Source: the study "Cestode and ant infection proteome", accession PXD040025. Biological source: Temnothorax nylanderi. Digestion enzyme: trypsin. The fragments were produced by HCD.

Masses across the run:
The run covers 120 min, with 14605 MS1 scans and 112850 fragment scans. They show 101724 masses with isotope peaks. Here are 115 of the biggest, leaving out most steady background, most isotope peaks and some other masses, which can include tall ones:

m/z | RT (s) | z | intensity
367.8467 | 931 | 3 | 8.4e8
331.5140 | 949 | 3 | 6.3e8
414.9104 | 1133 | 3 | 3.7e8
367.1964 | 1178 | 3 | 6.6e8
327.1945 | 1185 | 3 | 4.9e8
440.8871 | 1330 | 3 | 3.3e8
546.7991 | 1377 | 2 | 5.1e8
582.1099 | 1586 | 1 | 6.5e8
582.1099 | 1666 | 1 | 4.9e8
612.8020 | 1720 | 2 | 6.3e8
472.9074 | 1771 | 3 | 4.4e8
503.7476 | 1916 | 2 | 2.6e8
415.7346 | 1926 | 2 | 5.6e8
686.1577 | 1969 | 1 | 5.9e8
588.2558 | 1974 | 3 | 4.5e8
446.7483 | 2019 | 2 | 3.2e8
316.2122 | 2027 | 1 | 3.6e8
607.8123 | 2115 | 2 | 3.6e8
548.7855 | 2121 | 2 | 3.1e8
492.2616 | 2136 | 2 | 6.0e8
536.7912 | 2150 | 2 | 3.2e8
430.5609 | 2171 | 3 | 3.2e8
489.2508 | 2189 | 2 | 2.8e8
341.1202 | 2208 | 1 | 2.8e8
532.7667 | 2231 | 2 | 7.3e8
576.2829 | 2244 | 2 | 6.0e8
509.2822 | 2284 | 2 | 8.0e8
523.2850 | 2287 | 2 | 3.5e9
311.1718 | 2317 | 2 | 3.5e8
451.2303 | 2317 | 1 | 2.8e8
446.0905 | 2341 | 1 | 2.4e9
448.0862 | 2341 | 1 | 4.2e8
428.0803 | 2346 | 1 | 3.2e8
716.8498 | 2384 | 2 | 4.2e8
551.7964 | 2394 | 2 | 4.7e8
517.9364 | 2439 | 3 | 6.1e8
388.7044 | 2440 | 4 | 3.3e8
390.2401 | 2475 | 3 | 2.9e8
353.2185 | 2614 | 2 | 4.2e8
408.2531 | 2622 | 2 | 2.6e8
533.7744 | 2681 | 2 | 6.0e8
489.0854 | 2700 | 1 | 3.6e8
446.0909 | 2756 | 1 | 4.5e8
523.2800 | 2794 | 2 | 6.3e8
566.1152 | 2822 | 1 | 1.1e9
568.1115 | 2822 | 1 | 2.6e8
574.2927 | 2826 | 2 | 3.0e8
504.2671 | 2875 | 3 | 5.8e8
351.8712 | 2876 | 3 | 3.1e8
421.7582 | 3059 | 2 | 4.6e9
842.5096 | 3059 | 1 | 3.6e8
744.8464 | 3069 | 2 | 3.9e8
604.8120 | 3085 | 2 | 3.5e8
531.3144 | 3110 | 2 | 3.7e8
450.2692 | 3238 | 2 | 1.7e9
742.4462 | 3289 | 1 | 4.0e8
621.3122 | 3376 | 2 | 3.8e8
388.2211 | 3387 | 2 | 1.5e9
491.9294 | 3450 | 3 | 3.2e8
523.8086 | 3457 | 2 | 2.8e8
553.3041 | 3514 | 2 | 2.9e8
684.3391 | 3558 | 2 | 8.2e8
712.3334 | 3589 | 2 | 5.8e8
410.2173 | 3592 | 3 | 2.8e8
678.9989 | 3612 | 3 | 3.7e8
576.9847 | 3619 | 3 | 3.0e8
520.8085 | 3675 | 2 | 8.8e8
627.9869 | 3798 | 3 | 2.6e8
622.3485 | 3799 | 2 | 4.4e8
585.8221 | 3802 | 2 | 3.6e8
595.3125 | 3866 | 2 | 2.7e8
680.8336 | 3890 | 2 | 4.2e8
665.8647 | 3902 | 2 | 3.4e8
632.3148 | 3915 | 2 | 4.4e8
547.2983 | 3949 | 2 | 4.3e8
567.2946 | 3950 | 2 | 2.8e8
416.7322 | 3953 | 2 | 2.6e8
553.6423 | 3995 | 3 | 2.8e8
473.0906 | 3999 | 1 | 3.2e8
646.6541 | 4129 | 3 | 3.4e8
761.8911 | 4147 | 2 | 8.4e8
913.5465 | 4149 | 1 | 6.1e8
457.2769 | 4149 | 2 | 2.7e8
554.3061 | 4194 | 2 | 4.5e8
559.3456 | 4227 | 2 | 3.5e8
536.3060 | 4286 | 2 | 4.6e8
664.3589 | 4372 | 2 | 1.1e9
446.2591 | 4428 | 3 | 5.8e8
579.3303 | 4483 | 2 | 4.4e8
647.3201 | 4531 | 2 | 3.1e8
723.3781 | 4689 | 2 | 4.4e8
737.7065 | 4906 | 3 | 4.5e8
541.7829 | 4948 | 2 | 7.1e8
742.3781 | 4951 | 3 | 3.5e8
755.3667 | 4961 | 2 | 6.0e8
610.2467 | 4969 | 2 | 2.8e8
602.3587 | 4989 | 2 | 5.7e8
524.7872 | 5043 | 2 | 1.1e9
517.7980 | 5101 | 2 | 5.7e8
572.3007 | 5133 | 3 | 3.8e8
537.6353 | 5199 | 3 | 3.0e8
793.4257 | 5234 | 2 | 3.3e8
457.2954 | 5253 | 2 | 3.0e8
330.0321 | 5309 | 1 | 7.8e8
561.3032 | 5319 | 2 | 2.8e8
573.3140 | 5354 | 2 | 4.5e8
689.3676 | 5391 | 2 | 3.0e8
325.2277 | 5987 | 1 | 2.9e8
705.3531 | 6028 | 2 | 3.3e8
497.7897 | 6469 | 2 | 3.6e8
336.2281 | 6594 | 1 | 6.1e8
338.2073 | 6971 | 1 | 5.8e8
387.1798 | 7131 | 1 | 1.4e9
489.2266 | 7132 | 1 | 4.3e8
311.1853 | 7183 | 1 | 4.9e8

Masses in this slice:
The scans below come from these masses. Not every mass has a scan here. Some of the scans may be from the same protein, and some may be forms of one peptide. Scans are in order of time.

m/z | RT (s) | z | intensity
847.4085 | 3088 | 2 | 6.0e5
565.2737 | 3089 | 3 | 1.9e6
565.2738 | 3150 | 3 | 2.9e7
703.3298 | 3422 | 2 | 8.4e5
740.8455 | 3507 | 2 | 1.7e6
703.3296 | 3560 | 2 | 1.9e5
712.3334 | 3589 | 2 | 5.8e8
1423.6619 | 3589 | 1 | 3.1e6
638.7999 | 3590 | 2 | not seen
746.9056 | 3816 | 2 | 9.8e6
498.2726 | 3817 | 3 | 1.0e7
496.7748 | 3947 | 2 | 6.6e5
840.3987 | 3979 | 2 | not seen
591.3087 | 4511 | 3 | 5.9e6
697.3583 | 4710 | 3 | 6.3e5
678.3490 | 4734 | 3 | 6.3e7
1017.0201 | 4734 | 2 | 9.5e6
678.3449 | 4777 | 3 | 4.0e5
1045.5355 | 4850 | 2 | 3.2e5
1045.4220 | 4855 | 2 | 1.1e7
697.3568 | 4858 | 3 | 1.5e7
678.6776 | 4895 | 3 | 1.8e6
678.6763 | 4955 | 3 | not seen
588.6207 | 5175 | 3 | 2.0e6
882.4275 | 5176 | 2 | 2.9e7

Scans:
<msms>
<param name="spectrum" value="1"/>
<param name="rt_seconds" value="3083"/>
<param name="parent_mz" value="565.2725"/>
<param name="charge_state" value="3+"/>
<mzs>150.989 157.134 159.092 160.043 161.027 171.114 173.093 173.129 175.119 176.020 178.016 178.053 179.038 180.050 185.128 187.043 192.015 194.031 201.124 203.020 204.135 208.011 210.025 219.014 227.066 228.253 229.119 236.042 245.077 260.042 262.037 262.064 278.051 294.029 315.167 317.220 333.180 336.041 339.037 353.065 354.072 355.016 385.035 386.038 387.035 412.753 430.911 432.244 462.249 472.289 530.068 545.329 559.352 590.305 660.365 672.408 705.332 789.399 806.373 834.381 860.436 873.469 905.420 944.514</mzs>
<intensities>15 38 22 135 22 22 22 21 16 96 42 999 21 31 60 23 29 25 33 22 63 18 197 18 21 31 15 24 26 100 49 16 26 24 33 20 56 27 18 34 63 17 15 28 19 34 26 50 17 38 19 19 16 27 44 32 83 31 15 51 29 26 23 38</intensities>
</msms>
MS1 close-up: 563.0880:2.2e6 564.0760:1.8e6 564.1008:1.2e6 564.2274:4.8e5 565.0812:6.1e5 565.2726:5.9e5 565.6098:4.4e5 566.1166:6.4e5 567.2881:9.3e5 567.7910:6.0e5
Best match: GRFTQDEAEDLVEK(+57.02)
Probability correct: 0.35
Alternative assignments: GRFTQDEAEDLVE(+57.02)K (confidence 0.05)
These differ only in where the modification sits.
Protein: Apolipophorins (DBV15_00558, A0A4S2KSG0, Temnothorax longispinosus), if the peptide is right
Assigned peaks (best match):
204.135,y1
315.167,y2-H2O
333.180,y2
432.244,y3
462.249,b4
545.329,y4
590.305,b5
660.365,y5
705.332,b6
789.399,y6
834.381,b7
860.436,y7
905.420,b8

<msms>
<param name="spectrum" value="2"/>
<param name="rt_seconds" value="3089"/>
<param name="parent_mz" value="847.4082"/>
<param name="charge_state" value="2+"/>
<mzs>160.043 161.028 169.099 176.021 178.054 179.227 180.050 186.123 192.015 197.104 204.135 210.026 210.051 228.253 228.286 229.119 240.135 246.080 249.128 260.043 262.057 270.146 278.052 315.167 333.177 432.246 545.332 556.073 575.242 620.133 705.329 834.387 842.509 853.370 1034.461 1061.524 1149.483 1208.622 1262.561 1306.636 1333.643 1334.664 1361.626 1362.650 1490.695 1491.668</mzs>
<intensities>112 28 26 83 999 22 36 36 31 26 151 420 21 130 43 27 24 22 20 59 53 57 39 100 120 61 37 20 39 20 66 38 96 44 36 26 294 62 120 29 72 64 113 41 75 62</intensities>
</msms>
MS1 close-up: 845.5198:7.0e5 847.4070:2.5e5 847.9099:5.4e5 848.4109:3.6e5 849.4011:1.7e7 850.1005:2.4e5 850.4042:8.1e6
Best match: no peptide assigned

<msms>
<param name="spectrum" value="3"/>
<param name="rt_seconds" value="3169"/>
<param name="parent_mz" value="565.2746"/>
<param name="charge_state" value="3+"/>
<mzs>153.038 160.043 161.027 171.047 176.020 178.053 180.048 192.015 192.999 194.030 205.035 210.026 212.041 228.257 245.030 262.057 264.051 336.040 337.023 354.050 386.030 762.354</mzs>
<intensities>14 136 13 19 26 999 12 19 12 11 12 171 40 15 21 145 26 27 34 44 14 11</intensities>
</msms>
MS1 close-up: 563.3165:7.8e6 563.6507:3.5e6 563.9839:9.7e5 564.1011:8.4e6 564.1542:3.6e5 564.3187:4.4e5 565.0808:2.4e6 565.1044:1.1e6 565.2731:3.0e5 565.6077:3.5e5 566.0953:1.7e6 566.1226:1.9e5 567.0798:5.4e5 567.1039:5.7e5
Best match: (+57.02)-GRFTQDEAEDLVEK
Probability correct: 0.25
Alternative assignments: GRFTQD(+57.02)EAEDLVEK (confidence 0.05)
These differ only in where the modification sits.
Protein: Apolipophorins (DBV15_00558, A0A4S2KSG0, Temnothorax longispinosus), if the peptide is right
Assigned peaks (best match):
762.354,b6

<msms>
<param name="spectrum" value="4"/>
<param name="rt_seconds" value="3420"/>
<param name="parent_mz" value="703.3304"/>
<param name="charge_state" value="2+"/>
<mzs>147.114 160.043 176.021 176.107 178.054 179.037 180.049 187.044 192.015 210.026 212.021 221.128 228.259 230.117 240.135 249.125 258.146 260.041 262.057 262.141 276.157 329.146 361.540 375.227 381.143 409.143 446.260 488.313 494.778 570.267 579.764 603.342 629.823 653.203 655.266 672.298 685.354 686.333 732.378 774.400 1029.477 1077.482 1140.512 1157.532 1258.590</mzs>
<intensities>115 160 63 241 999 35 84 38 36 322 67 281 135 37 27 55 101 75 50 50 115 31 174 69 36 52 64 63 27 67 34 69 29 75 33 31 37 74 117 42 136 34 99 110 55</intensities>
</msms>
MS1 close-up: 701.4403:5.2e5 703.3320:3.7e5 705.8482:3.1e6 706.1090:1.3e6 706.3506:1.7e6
Best match: FTQD(-18.01)EAEDLVEK
Probability correct: 0.55
Alternative assignments: FTQDE(-18.01)AEDLVEK (confidence 0.30)
These differ only in where the modification sits.
Protein: Apolipophorins (DBV15_00558, A0A4S2KSG0, Temnothorax longispinosus)
Assigned peaks (best match):
147.114,y1
221.128,a2
249.125,b2
258.146,y2-H2O
276.157,y2
375.227,y3
488.313,y4
570.267,y10-H2O^2+
603.342,y5
732.378,y6
1029.477,y9
1140.512,y10-NH3
1157.532,y10
1258.590,y11

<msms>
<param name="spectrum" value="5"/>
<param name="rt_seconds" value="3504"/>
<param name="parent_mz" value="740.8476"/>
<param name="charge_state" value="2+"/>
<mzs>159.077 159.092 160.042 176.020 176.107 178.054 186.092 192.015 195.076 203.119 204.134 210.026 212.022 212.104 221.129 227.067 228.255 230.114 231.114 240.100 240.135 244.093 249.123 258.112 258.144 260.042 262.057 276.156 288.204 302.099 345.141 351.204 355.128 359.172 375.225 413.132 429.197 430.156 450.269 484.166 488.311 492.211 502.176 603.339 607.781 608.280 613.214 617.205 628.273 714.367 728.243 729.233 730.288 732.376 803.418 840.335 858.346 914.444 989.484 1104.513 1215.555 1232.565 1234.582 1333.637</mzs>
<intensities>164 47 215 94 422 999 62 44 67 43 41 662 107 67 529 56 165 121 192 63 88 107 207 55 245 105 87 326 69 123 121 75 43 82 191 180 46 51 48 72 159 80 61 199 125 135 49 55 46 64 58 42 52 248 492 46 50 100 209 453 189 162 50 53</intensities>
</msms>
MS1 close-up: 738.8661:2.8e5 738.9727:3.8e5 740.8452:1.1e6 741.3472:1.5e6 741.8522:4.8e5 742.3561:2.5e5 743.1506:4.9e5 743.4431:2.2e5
Best match: FTQDE(+57.02)AEDLVEK
Probability correct: 0.90
Protein: Apolipophorins (DBV15_00558, A0A4S2KSG0, Temnothorax longispinosus)
Assigned peaks:
212.104,int(TQ-H2O)
221.129,a2
230.114,int(TQ)
231.114,b2-H2O
240.100,int(E(+57.02)A-H2O)
244.093,int(QD)
249.123,b2
258.112,int(E(+57.02)A)
258.144,y2-H2O
276.156,y2
302.099,int(DE(+57.02))
345.141,int(TQD)
359.172,b3-H2O
375.225,y3
429.197,int(AEDL)
430.156,int(QDE(+57.02))
488.311,y4
492.211,b4
502.176,int(DE(+57.02)AE)
603.339,y5
607.781,y10-H2O^2+
608.280,y10-NH3^2+
714.367,y6-H2O
732.376,y6
803.418,y7
989.484,y8
1104.513,y9
1215.555,y10-NH3
1232.565,y10
1333.637,y11

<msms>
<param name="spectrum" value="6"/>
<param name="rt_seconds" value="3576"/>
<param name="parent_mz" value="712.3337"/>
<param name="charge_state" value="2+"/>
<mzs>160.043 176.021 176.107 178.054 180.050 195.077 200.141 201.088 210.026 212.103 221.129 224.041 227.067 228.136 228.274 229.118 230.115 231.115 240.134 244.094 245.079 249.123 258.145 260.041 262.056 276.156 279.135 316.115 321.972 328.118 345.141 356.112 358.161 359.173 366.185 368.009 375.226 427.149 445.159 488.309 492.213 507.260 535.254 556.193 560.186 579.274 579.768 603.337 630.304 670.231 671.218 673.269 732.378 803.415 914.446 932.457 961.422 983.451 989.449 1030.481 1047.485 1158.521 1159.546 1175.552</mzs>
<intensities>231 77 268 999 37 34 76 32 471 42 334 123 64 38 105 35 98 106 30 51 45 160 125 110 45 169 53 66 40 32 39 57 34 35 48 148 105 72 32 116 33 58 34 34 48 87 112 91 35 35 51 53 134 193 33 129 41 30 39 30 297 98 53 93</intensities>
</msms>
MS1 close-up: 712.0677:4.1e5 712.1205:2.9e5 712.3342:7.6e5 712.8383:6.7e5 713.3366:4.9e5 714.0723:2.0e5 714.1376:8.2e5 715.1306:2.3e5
Relative to scan 5, this peptide measures about 57.03 Da lighter. Recurring here: that scan's b2, b4, y2, y3, y4, y5, y6 and y7. Moved by the same mass: that scan's y8 to 932.457, y9 to 1047.485, y10 to 1175.552.
Best match: FTQDEAEDLVEK
Probability correct: 0.99
Protein: Apolipophorins (DBV15_00558, A0A4S2KSG0, Temnothorax longispinosus)
Assigned peaks:
221.129,a2
231.115,b2-H2O
249.123,b2
258.145,y2-H2O
276.156,y2
316.115,int(DEA)
345.141,int(TQD)
358.161,int(EDL)
359.173,b3-H2O
375.226,y3
445.159,int(DEAE)
488.309,y4
492.213,b4
579.274,y10-H2O^2+
579.768,y10-NH3^2+
603.337,y5
732.378,y6
803.415,y7
914.446,y8-H2O
932.457,y8
1047.485,y9
1158.521,y10-NH3
1175.552,y10

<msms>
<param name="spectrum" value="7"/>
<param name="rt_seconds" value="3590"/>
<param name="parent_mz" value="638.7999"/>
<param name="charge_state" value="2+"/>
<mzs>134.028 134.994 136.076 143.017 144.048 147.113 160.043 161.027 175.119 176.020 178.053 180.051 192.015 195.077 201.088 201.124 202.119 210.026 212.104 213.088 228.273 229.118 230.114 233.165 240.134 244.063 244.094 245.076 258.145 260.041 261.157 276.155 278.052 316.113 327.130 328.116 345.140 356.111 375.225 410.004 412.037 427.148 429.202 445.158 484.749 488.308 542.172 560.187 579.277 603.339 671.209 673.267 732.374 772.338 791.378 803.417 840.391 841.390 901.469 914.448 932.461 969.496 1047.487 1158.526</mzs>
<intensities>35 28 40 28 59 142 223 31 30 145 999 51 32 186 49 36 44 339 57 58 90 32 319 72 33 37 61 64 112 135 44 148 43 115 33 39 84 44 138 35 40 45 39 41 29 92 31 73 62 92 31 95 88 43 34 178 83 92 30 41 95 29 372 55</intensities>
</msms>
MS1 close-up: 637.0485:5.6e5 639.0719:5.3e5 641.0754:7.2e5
Against scan 6, this peptide measures about 147.07 Da lighter. The peaks in common include that scan's y2, y3, y4, y5, y6, y7, y8 and y9. Moved by the same mass: that scan's b4 to 345.140 (b3 here).
Best match: TQDEAEDLVEK
Probability correct: 0.99
Protein: Apolipophorins (DBV15_00558, A0A4S2KSG0, Temnothorax longispinosus)
Assigned peaks:
147.113,y1
202.119,a2
212.104,b2-H2O
213.088,b2-NH3
230.114,b2
258.145,y2-H2O
276.155,y2
316.113,int(DEA)
327.130,b3-H2O
328.116,b3-NH3
345.140,b3
375.225,y3
429.202,int(AEDL)
445.158,int(DEAE)
488.308,y4
603.339,y5
732.374,y6
803.417,y7
914.448,y8-H2O
932.461,y8
1047.487,y9
1158.526,y10-NH3

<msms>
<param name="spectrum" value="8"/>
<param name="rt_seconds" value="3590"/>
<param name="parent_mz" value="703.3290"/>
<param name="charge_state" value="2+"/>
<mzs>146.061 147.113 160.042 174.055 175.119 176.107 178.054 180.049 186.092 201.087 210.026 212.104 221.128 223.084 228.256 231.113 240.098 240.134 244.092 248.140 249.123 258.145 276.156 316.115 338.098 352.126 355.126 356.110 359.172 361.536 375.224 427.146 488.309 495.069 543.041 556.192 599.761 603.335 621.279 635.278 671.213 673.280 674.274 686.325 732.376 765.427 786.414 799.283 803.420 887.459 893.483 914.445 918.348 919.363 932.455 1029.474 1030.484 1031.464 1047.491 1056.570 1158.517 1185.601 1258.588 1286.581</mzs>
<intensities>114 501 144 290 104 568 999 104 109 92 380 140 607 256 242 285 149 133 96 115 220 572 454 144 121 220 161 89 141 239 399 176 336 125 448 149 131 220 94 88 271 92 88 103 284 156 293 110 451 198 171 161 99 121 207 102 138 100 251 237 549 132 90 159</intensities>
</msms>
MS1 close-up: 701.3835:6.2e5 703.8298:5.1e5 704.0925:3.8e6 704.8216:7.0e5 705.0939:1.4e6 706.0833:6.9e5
Compared with scan 6, the neutral mass is about 18.01 Da lighter. Recurring here: scan 6's y2, y3, y4, y5, y6, y7, y8 and y9. Shifted by that mass: scan 6's b2 to 231.113.
Best match: FT(-18.01)QDEAEDLVEK
Probability correct: 0.65
Alternative assignments: FTQD(-18.01)EAEDLVEK (confidence 0.20)
These differ only in where the modification sits.
Protein: Apolipophorins (DBV15_00558, A0A4S2KSG0, Temnothorax longispinosus)
Assigned peaks (best match):
147.113,y1
231.113,b2
258.145,y2-H2O
276.156,y2
316.115,int(DEA)
359.172,b3
375.224,y3
488.309,y4
603.335,y5
621.279,y11-NH3^2+
674.274,b6
732.376,y6
803.420,y7
914.445,y8-H2O
918.348,b8
932.455,y8
1029.474,y9-H2O
1047.491,y9
1158.517,y10-NH3
1258.588,y11

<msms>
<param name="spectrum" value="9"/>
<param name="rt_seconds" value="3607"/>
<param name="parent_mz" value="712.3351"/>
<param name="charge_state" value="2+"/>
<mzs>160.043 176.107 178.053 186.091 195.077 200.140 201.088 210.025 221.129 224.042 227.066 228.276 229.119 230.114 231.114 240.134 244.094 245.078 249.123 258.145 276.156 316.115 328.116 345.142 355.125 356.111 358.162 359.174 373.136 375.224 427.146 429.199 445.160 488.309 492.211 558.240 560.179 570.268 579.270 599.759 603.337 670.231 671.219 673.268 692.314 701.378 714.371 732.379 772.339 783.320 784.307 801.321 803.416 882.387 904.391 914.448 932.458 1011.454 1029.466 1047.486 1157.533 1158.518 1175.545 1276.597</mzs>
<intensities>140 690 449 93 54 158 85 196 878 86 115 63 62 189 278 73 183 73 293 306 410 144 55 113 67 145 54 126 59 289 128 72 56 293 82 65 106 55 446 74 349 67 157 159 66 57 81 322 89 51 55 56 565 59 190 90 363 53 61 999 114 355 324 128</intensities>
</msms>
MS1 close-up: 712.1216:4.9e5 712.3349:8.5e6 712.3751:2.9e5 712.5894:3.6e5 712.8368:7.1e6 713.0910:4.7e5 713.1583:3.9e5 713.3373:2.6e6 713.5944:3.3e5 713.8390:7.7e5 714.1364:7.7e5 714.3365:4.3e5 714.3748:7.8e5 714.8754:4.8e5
Same precursor as scan 6. Recurring here: scan 6's y3, y4, y5, y6, y7, y8, y9 and y10.
Best match: FTQDEAEDLVEK
Probability correct: 0.99
Protein: Apolipophorins (DBV15_00558, A0A4S2KSG0, Temnothorax longispinosus)
Assigned peaks:
201.088,int(EA)
221.129,a2
227.066,int(DE-H2O)
229.119,int(DL)
230.114,int(TQ)
231.114,b2-H2O
244.094,int(QD)
245.078,int(DE)
249.123,b2
258.145,y2-H2O
276.156,y2
316.115,int(DEA)
345.142,int(TQD)
355.125,int(QDE-H2O)
358.162,int(EDL)
359.174,b3-H2O
373.136,int(QDE)
375.224,y3
429.199,int(AEDL)
445.160,int(DEAE)
488.309,y4
492.211,b4
579.270,y10-H2O^2+
603.337,y5
714.371,y6-H2O
732.379,y6
803.416,y7
914.448,y8-H2O
932.458,y8
1029.466,y9-H2O
1047.486,y9
1157.533,y10-H2O
1158.518,y10-NH3
1175.545,y10
1276.597,y11

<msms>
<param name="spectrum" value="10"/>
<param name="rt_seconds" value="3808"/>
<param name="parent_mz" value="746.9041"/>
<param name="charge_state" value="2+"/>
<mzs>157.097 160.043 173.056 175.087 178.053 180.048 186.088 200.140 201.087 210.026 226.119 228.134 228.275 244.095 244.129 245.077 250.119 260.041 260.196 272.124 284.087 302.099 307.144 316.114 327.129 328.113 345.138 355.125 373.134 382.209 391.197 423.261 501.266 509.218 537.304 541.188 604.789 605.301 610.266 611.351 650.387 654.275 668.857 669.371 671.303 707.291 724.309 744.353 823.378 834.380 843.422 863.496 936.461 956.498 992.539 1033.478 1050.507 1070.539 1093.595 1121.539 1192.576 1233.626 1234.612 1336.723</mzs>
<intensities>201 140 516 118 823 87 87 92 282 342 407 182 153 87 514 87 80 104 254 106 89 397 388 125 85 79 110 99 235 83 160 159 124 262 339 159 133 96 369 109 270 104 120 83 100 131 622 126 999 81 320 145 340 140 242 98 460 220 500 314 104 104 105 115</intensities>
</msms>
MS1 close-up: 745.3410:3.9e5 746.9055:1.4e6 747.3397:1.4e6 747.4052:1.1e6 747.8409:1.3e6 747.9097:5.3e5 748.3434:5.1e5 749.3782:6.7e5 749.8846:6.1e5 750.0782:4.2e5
Best match: GVDRAENVINYIK at M+2
Probability correct: 0.99
Protein: Apolipophorins (DBV15_00558, A0A4S2KSG0, Temnothorax longispinosus)
Assigned peaks:
157.097,b2
244.129,a3
260.196,y2
272.124,b3
423.261,y3
537.304,y4
650.387,y5
863.496,y7
992.539,y8

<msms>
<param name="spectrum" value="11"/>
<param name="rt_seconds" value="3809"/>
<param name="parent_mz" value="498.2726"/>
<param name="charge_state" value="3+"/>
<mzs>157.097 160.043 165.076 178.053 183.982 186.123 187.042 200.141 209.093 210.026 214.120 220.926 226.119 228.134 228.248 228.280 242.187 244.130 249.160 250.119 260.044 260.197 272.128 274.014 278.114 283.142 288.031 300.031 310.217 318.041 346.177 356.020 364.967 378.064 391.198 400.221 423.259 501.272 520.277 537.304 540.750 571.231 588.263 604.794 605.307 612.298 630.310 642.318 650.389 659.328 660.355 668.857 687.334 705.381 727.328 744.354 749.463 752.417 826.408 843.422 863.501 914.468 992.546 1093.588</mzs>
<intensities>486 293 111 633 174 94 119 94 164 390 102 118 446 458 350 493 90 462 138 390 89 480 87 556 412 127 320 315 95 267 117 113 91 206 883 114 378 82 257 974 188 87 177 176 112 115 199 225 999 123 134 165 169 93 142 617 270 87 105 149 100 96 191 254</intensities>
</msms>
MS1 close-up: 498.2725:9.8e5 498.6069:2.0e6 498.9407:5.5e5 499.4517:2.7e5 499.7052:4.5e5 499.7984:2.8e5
Best match: GVDRAENVINYIK at M+2
Probability correct: 0.99
Protein: Apolipophorins (DBV15_00558, A0A4S2KSG0, Temnothorax longispinosus)
Assigned peaks:
157.097,b2
242.187,y2-H2O
244.130,a3
260.197,y2
272.128,b3
391.198,int(INY)
423.259,y3
520.277,y4-NH3
537.304,y4
650.389,y5
749.463,y6
863.501,y7
992.546,y8

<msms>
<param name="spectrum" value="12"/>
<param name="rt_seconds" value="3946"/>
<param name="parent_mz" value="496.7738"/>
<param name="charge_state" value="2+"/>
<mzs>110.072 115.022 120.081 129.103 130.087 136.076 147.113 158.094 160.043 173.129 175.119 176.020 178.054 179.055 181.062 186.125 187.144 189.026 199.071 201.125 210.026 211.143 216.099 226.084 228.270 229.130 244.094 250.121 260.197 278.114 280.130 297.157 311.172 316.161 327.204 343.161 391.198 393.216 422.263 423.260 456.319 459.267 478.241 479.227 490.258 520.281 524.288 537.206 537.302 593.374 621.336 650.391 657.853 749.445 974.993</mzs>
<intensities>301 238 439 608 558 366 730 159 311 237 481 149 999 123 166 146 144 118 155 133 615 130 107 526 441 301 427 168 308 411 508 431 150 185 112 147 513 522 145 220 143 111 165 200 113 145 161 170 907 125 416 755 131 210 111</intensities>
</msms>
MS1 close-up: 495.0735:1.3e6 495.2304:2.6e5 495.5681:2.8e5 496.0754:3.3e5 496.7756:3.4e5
Best match: ENVINYIK
Probability correct: 0.99
Protein: Apolipophorins (DBV15_00558, A0A4S2KSG0, Temnothorax longispinosus)
Assigned peaks:
129.103,y1-H2O
130.087,y1-NH3
136.076,Imm-Y
147.113,y1
216.099,a2
226.084,b2-H2O
244.094,b2
260.197,y2
327.204,int(NVI)
343.161,b3
391.198,int(INY)
423.260,y3
520.281,y4-NH3
537.302,y4
650.391,y5

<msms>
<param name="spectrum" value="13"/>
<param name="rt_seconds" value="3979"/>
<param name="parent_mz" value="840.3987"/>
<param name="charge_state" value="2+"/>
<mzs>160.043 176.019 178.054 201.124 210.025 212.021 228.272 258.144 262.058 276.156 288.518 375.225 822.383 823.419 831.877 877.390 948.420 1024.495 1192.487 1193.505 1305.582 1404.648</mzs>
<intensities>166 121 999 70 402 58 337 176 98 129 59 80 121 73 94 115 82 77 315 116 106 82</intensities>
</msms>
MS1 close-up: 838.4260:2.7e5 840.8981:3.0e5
Best match: (+43.01)-GRFTQDEAEDLVEK
Probability correct: 0.25
Protein: Apolipophorins (DBV15_00558, A0A4S2KSG0, Temnothorax longispinosus), if the peptide is right
Assigned peaks:
258.144,y2-H2O
276.156,y2
375.225,y3
831.877,precursor-NH3^2+
877.390,b7
948.420,b8
1192.487,b10
1305.582,b11
1404.648,b12

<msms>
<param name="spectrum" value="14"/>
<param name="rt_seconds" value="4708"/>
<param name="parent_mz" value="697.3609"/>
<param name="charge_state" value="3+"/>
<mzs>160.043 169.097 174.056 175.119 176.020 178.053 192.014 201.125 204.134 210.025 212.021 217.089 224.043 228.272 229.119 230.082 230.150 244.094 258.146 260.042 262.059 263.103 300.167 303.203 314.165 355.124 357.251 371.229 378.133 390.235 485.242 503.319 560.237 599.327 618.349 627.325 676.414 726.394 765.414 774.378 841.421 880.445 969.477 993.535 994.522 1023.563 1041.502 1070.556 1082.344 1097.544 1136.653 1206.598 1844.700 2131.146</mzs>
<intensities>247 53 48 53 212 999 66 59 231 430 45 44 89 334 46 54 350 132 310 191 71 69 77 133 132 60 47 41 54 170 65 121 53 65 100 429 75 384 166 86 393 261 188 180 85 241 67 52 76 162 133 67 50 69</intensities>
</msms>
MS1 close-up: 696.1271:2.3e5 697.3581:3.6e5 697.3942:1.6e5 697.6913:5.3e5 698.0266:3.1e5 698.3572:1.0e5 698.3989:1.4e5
Best match: none found

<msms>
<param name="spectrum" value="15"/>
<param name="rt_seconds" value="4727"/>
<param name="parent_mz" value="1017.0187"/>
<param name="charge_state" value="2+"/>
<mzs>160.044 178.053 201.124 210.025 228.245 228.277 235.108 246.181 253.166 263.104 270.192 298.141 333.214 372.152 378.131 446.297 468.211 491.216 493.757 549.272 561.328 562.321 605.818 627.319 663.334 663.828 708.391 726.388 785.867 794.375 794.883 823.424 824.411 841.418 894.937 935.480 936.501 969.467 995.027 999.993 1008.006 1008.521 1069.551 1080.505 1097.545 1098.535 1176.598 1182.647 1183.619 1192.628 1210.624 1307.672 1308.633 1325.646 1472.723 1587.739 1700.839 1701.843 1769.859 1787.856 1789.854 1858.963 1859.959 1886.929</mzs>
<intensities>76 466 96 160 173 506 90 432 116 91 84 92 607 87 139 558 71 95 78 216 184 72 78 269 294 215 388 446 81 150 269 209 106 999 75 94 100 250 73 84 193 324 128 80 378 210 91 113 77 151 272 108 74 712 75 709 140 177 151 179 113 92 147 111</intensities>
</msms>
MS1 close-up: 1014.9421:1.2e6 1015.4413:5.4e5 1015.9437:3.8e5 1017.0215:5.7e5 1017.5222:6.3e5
Best match: LRNNEVDQQLDFDLSVK
Probability correct: 0.99
Protein: Apolipophorins (DBV15_00558, A0A4S2KSG0, Temnothorax longispinosus)
Assigned peaks:
201.124,int(LS)
235.108,int(DF-CO)
246.181,y2
253.166,b2-NH3
263.104,int(DF)
270.192,b2
333.214,y3
372.152,int(DQQ)
378.131,int(DFD)
446.297,y4
491.216,int(LDFD)
549.272,b9^2+
561.328,y5
605.818,b10^2+
627.319,b5
663.334,b11^2+
708.391,y6
726.388,b6
785.867,b13-NH3^2+
794.375,b13^2+
794.883,b13^2+ isotope
823.424,y7
841.418,b7
936.501,y8
969.467,b8
1008.006,precursor-H2O^2+
1008.521,precursor-NH3^2+
1080.505,b9-NH3
1097.545,b9
1192.628,y10
1210.624,b10
1307.672,y11
1308.633,b11-NH3
1325.646,b11
1472.723,b12
1587.739,b13
1700.839,b14
1701.843,b14 isotope
1769.859,b15-H2O
1787.856,b15
1886.929,b16

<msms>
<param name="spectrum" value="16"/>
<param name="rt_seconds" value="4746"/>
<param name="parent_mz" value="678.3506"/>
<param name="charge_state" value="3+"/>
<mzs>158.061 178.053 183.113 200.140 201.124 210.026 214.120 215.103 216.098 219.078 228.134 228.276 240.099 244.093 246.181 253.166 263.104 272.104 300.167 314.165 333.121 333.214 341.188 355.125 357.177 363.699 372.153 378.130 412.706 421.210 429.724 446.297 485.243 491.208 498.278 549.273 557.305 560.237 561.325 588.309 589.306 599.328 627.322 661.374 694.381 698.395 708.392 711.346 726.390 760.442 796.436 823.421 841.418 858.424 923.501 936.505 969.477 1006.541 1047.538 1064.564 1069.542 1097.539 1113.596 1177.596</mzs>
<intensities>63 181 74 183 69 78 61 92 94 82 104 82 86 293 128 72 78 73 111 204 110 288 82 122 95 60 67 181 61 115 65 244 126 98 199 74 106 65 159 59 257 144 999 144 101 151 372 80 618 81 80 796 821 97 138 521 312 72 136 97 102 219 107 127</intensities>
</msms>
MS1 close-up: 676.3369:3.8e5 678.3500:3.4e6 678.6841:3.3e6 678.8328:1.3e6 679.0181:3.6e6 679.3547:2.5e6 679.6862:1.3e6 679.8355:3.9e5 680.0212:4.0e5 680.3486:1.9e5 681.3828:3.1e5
Same neutral mass as scan 15, at another charge and at about the same time. Shared peaks include that scan's b9^2+, y2, y3, y4, y5, y6, y7 and y8.
Best match: LRNNEVDQQLDFDLSVK
Probability correct: 0.99
Protein: Apolipophorins (DBV15_00558, A0A4S2KSG0, Temnothorax longispinosus)
Assigned peaks:
183.113,int(LS-H2O)
201.124,int(LS)
215.103,int(VD)
216.098,int(NE-CO)
244.093,int(NE)
246.181,y2
253.166,b2-NH3
263.104,int(DF)
314.165,b5^2+
333.214,y3
357.177,int(QLD)
363.699,b6^2+
372.153,int(DQQ)
378.130,int(DFD)
421.210,b7^2+
446.297,y4
485.243,b8^2+
498.278,b4
549.273,b9^2+
561.325,y5
599.328,a5
627.322,b5
698.395,a6
708.392,y6
726.390,b6
823.421,y7
841.418,b7
936.505,y8
969.477,b8
1047.538,y9-NH3
1064.564,y9
1069.542,a9
1097.539,b9

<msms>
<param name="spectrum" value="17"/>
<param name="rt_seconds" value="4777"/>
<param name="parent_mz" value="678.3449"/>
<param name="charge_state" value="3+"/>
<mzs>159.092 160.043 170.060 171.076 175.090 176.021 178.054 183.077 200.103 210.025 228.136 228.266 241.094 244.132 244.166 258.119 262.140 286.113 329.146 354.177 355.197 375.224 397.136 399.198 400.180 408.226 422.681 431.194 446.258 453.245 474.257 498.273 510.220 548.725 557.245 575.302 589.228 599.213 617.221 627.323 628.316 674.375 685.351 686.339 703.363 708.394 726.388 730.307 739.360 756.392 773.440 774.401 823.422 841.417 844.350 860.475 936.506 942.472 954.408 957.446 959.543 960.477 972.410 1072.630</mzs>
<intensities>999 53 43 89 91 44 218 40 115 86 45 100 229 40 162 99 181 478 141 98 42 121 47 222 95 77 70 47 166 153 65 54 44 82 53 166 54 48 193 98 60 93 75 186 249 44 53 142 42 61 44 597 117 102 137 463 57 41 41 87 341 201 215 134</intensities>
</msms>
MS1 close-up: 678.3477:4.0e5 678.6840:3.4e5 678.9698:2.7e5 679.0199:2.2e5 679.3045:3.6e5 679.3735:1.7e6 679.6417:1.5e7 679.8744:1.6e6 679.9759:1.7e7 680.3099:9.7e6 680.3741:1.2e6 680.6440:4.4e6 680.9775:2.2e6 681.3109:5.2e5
The same neutral mass as scan 15, in a different charge state. Recurring here: that scan's b5, b6, b7, y6, y7 and y8.
Best match: LRNNEVDQQLDFDLSVK
Probability correct: 0.90
Protein: Apolipophorins (DBV15_00558, A0A4S2KSG0, Temnothorax longispinosus)
Assigned peaks:
627.323,b5
708.394,y6
726.388,b6
823.422,y7
841.417,b7
936.506,y8
960.477,y16^2+

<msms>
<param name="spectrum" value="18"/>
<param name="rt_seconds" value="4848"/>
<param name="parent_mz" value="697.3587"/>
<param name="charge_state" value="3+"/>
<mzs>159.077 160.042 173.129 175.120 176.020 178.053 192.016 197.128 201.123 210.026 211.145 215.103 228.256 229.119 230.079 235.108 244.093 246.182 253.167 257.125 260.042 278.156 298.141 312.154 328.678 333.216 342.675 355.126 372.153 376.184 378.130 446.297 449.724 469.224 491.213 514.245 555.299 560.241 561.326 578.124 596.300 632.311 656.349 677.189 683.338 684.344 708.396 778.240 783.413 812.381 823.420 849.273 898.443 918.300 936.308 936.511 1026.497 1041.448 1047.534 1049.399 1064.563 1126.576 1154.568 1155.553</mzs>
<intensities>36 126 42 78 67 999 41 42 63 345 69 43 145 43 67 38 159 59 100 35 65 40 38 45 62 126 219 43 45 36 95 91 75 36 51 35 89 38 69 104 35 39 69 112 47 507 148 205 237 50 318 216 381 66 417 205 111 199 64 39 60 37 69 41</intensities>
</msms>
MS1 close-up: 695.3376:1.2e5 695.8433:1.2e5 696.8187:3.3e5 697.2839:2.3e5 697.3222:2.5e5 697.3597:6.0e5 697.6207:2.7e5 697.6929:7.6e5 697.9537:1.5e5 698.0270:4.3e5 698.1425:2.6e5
Relative to scan 16, the neutral mass is about 57.02 Da heavier. The peaks in common include scan 16's y2, y3, y4, y5, y6, y7, y8 and y9. Moved by the same mass, divided by the ion's charge: scan 16's b4 to 555.299, b5 to 684.344, b5^2+ to 342.675, b6 to 783.413, b7 to 898.443.
Best match: (+57.02)-LRNNEVDQQLDFDLSVK
Probability correct: 0.60
Protein: Apolipophorins (DBV15_00558, A0A4S2KSG0, Temnothorax longispinosus), if the peptide is right
Assigned peaks:
246.182,y2
278.156,b4^2+
333.216,y3
342.675,b5^2+
372.153,int(DQQ)
378.130,int(DFD)
446.297,y4
449.724,b7^2+
491.213,int(LDFD)
555.299,b4
561.326,y5
656.349,a5
684.344,b5
708.396,y6
783.413,b6
823.420,y7
898.443,b7
936.511,y8
1026.497,b8
1047.534,y9-NH3
1064.563,y9
1154.568,b9

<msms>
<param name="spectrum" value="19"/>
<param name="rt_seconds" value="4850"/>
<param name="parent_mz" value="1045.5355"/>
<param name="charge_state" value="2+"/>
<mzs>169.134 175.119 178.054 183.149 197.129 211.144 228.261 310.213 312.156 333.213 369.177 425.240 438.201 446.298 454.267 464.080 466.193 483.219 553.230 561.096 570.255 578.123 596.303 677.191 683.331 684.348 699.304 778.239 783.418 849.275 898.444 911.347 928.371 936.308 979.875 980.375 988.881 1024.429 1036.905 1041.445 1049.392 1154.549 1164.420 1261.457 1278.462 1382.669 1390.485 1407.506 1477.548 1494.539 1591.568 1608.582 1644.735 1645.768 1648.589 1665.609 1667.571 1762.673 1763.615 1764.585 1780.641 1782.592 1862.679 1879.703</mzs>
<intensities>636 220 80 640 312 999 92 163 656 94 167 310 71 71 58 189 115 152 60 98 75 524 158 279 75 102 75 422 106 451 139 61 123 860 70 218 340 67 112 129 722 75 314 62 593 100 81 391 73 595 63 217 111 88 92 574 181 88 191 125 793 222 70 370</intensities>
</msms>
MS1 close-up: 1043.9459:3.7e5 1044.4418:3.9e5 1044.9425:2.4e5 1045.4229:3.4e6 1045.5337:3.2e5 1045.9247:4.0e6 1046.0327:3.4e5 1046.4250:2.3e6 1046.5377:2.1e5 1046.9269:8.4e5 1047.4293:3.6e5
Best match: (+57.02)-LRNNEVDQQLDFDLSVK
Probability correct: 0.25
Alternative assignments: LRNNE(+57.02)VDQQLDFDLSVK (confidence 0.10)
These differ only in where the modification sits.
Protein: Apolipophorins (DBV15_00558, A0A4S2KSG0, Temnothorax longispinosus), if the peptide is right
Assigned peaks (best match):
333.213,y3
446.298,y4
683.331,b11-NH3^2+
684.348,b5
783.418,b6
898.444,b7
1154.549,b9
1382.669,b11
1644.735,b13

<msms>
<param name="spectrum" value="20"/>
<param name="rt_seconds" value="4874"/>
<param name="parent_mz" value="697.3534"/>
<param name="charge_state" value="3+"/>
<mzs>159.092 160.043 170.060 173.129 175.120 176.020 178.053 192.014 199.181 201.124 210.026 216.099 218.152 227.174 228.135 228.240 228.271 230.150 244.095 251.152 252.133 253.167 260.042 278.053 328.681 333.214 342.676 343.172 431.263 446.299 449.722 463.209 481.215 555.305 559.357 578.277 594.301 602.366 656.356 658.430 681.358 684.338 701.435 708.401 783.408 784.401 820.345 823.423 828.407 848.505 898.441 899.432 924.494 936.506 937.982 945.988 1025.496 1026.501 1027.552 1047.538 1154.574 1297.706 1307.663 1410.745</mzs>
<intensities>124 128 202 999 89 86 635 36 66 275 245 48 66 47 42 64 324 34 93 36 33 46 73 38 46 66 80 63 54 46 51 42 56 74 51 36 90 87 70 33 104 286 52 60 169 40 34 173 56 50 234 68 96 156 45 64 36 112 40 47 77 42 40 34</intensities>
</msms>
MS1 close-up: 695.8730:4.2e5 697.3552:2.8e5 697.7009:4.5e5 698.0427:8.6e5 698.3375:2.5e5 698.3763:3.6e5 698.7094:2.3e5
Best match: (+57.02)-LRNNEVDQQLDFDLSVK
Probability correct: 0.30
Alternative assignments: LRNNE(+57.02)VDQQLDFDLSVK (confidence 0.10)
These differ only in where the modification sits.
Protein: Apolipophorins (DBV15_00558, A0A4S2KSG0, Temnothorax longispinosus), if the peptide is right
Assigned peaks (best match):
333.214,y3
342.676,b5^2+
446.299,y4
449.722,b7^2+
555.305,b4
684.338,b5
708.401,y6
783.408,b6
823.423,y7
898.441,b7
936.506,y8
1026.501,b8
1047.538,y9-NH3
1154.574,b9
1307.663,y11

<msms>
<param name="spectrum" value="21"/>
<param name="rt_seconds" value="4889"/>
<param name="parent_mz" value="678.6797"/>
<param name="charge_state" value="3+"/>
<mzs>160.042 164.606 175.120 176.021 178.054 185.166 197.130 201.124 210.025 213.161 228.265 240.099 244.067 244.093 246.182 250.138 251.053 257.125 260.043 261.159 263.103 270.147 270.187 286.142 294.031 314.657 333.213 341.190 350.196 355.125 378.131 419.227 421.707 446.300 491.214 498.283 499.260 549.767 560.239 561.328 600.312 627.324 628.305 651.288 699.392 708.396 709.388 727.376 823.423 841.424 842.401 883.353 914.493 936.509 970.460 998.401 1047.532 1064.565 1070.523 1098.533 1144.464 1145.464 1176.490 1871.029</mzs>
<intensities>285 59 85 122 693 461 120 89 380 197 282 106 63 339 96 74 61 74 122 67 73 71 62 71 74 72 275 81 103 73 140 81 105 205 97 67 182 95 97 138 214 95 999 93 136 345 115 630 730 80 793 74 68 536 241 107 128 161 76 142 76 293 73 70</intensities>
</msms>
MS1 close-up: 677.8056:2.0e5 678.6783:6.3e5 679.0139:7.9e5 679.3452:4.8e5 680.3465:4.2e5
Relative to scan 16, this peptide measures about 0.99 Da heavier. The peaks in common include that scan's y2, y3, y4, y5, y6, y7, y8 and y9. Moved by the same mass, divided by the ion's charge: that scan's b4 to 499.260, b5 to 628.305, b5^2+ to 314.657, b6 to 727.376, b7 to 842.401.
Best match: LRNN(+0.98)EVDQQLDFDLSVK
Probability correct: 0.50
Alternative assignments: LRN(+0.98)NEVDQQLDFDLSVK (confidence 0.45)
These differ only in where the modification sits.
Protein: Apolipophorins (DBV15_00558, A0A4S2KSG0, Temnothorax longispinosus)
Assigned peaks (best match):
201.124,int(LS)
244.093,int(DQ)
246.182,y2
250.138,b4^2+
257.125,int(QQ)
263.103,int(DF)
314.657,b5^2+
333.213,y3
378.131,int(DFD)
421.707,b7^2+
446.300,y4
491.214,int(LDFD)
499.260,b4
549.767,b9^2+
561.328,y5
600.312,a5
628.305,b5
708.396,y6
727.376,b6
823.423,y7
842.401,b7
936.509,y8
970.460,b8
1047.532,y9-NH3
1064.565,y9
1070.523,a9
1098.533,b9

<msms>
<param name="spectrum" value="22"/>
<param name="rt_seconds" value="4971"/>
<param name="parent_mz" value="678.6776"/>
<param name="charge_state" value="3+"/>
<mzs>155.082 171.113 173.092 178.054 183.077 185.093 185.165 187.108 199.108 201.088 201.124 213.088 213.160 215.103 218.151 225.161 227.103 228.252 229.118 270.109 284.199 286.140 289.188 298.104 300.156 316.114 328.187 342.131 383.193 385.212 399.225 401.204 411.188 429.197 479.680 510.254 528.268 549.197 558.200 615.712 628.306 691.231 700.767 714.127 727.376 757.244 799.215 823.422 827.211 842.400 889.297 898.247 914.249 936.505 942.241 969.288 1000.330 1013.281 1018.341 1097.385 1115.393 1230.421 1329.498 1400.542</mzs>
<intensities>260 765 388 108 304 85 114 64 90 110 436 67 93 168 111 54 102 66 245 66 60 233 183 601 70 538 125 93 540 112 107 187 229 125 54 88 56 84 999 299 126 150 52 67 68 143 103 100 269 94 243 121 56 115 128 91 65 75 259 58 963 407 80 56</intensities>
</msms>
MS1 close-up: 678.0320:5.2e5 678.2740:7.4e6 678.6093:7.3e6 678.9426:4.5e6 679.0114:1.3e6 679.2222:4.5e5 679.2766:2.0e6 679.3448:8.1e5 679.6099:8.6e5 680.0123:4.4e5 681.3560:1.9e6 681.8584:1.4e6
Best match: LRN(+0.98)NEVDQQLDFDLSVK
Probability correct: 0.50
Alternative assignments: LRNN(+0.98)EVDQQLDFDLSVK (confidence 0.20)
These differ only in where the modification sits.
Protein: Apolipophorins (DBV15_00558, A0A4S2KSG0, Temnothorax longispinosus), if the peptide is right
Assigned peaks (best match):
628.306,b5
727.376,b6
823.422,y7
842.400,b7
936.505,y8

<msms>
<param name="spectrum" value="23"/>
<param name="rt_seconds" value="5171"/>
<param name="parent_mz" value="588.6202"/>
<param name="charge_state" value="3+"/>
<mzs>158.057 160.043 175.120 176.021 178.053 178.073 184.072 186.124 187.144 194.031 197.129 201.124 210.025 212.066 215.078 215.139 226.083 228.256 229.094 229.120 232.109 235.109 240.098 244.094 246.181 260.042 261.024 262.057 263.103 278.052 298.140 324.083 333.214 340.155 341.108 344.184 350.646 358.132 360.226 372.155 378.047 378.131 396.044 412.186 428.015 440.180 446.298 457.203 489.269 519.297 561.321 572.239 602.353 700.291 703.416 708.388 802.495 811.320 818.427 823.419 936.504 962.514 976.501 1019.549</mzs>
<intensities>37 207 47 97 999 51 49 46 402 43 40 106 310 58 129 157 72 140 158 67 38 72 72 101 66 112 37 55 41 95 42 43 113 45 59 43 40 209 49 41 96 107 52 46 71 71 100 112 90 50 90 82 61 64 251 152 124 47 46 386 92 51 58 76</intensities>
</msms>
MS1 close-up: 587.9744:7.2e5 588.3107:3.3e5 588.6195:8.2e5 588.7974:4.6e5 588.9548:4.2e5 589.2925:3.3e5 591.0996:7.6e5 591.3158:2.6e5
Against scan 17, the neutral mass is about 269.17 Da lighter. Shared peaks include that scan's y6, y7 and y8. Moved by the same mass: that scan's b6 to 457.203 (b4 here), b7 to 572.239 (b5 here).
Best match: NNEVDQQLDFDLSVK
Probability correct: 0.99
Protein: Apolipophorins (DBV15_00558, A0A4S2KSG0, Temnothorax longispinosus)
Assigned peaks:
212.066,b2-NH3
215.139,y4-NH3^2+
229.094,b2
246.181,y2
333.214,y3
341.108,b3-NH3
358.132,b3
378.131,int(DFD)
440.180,b4-NH3
446.298,y4
457.203,b4
561.321,y5
572.239,b5
700.291,b6
708.388,y6
811.320,b7-NH3
823.419,y7
936.504,y8

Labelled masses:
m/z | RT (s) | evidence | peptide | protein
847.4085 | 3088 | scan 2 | not assigned | -
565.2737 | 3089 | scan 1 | GRFTQDEAEDLVEK(+57.02) (only a guess) | Apolipophorins (A0A4S2KSG0), if the peptide is right
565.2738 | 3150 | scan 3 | (+57.02)-GRFTQDEAEDLVEK (only a guess) | Apolipophorins (A0A4S2KSG0), if the peptide is right
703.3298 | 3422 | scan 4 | FTQD(-18.01)EAEDLVEK (site uncertain) | Apolipophorins (A0A4S2KSG0)
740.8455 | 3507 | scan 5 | FTQDE(+57.02)AEDLVEK | Apolipophorins (A0A4S2KSG0)
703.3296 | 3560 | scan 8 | FT(-18.01)QDEAEDLVEK (site uncertain) | Apolipophorins (A0A4S2KSG0)
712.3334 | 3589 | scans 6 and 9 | FTQDEAEDLVEK | Apolipophorins (A0A4S2KSG0)
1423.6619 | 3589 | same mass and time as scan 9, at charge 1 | FTQDEAEDLVEK | Apolipophorins (A0A4S2KSG0)
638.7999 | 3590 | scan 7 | TQDEAEDLVEK | Apolipophorins (A0A4S2KSG0)
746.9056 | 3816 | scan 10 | GVDRAENVINYIK at M+2 | Apolipophorins (A0A4S2KSG0)
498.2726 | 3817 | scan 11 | GVDRAENVINYIK at M+2 | Apolipophorins (A0A4S2KSG0)
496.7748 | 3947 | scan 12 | ENVINYIK | Apolipophorins (A0A4S2KSG0)
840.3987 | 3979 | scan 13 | (+43.01)-GRFTQDEAEDLVEK (only a guess) | Apolipophorins (A0A4S2KSG0), if the peptide is right
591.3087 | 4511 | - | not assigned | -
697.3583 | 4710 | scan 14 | not assigned | -
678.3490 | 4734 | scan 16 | LRNNEVDQQLDFDLSVK | Apolipophorins (A0A4S2KSG0)
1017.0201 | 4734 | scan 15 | LRNNEVDQQLDFDLSVK | Apolipophorins (A0A4S2KSG0)
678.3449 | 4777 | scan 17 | LRNNEVDQQLDFDLSVK | Apolipophorins (A0A4S2KSG0)
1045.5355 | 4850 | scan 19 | (+57.02)-LRNNEVDQQLDFDLSVK (only a guess) | Apolipophorins (A0A4S2KSG0), if the peptide is right
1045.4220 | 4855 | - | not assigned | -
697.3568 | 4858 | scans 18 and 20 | (+57.02)-LRNNEVDQQLDFDLSVK (uncertain) | Apolipophorins (A0A4S2KSG0), if the peptide is right
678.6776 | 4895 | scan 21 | LRNN(+0.98)EVDQQLDFDLSVK (site uncertain) | Apolipophorins (A0A4S2KSG0)
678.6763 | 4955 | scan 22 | LRN(+0.98)NEVDQQLDFDLSVK (only a guess) | Apolipophorins (A0A4S2KSG0), if the peptide is right
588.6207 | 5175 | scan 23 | NNEVDQQLDFDLSVK | Apolipophorins (A0A4S2KSG0)
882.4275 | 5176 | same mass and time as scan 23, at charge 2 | NNEVDQQLDFDLSVK | Apolipophorins (A0A4S2KSG0)

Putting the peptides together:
- Scans 4, 5, 6, 7, 8, 9, 10, 11, 12, 15, 16, 17, 21 and 23: 6 peptides of Apolipophorins (DBV15_00558, A0A4S2KSG0, Temnothorax longispinosus). These scans cover residues 734-758 and 784-800 of its 3437 residues. Scans 1, 3, 13, 18, 19, 20 and 22 may belong here too.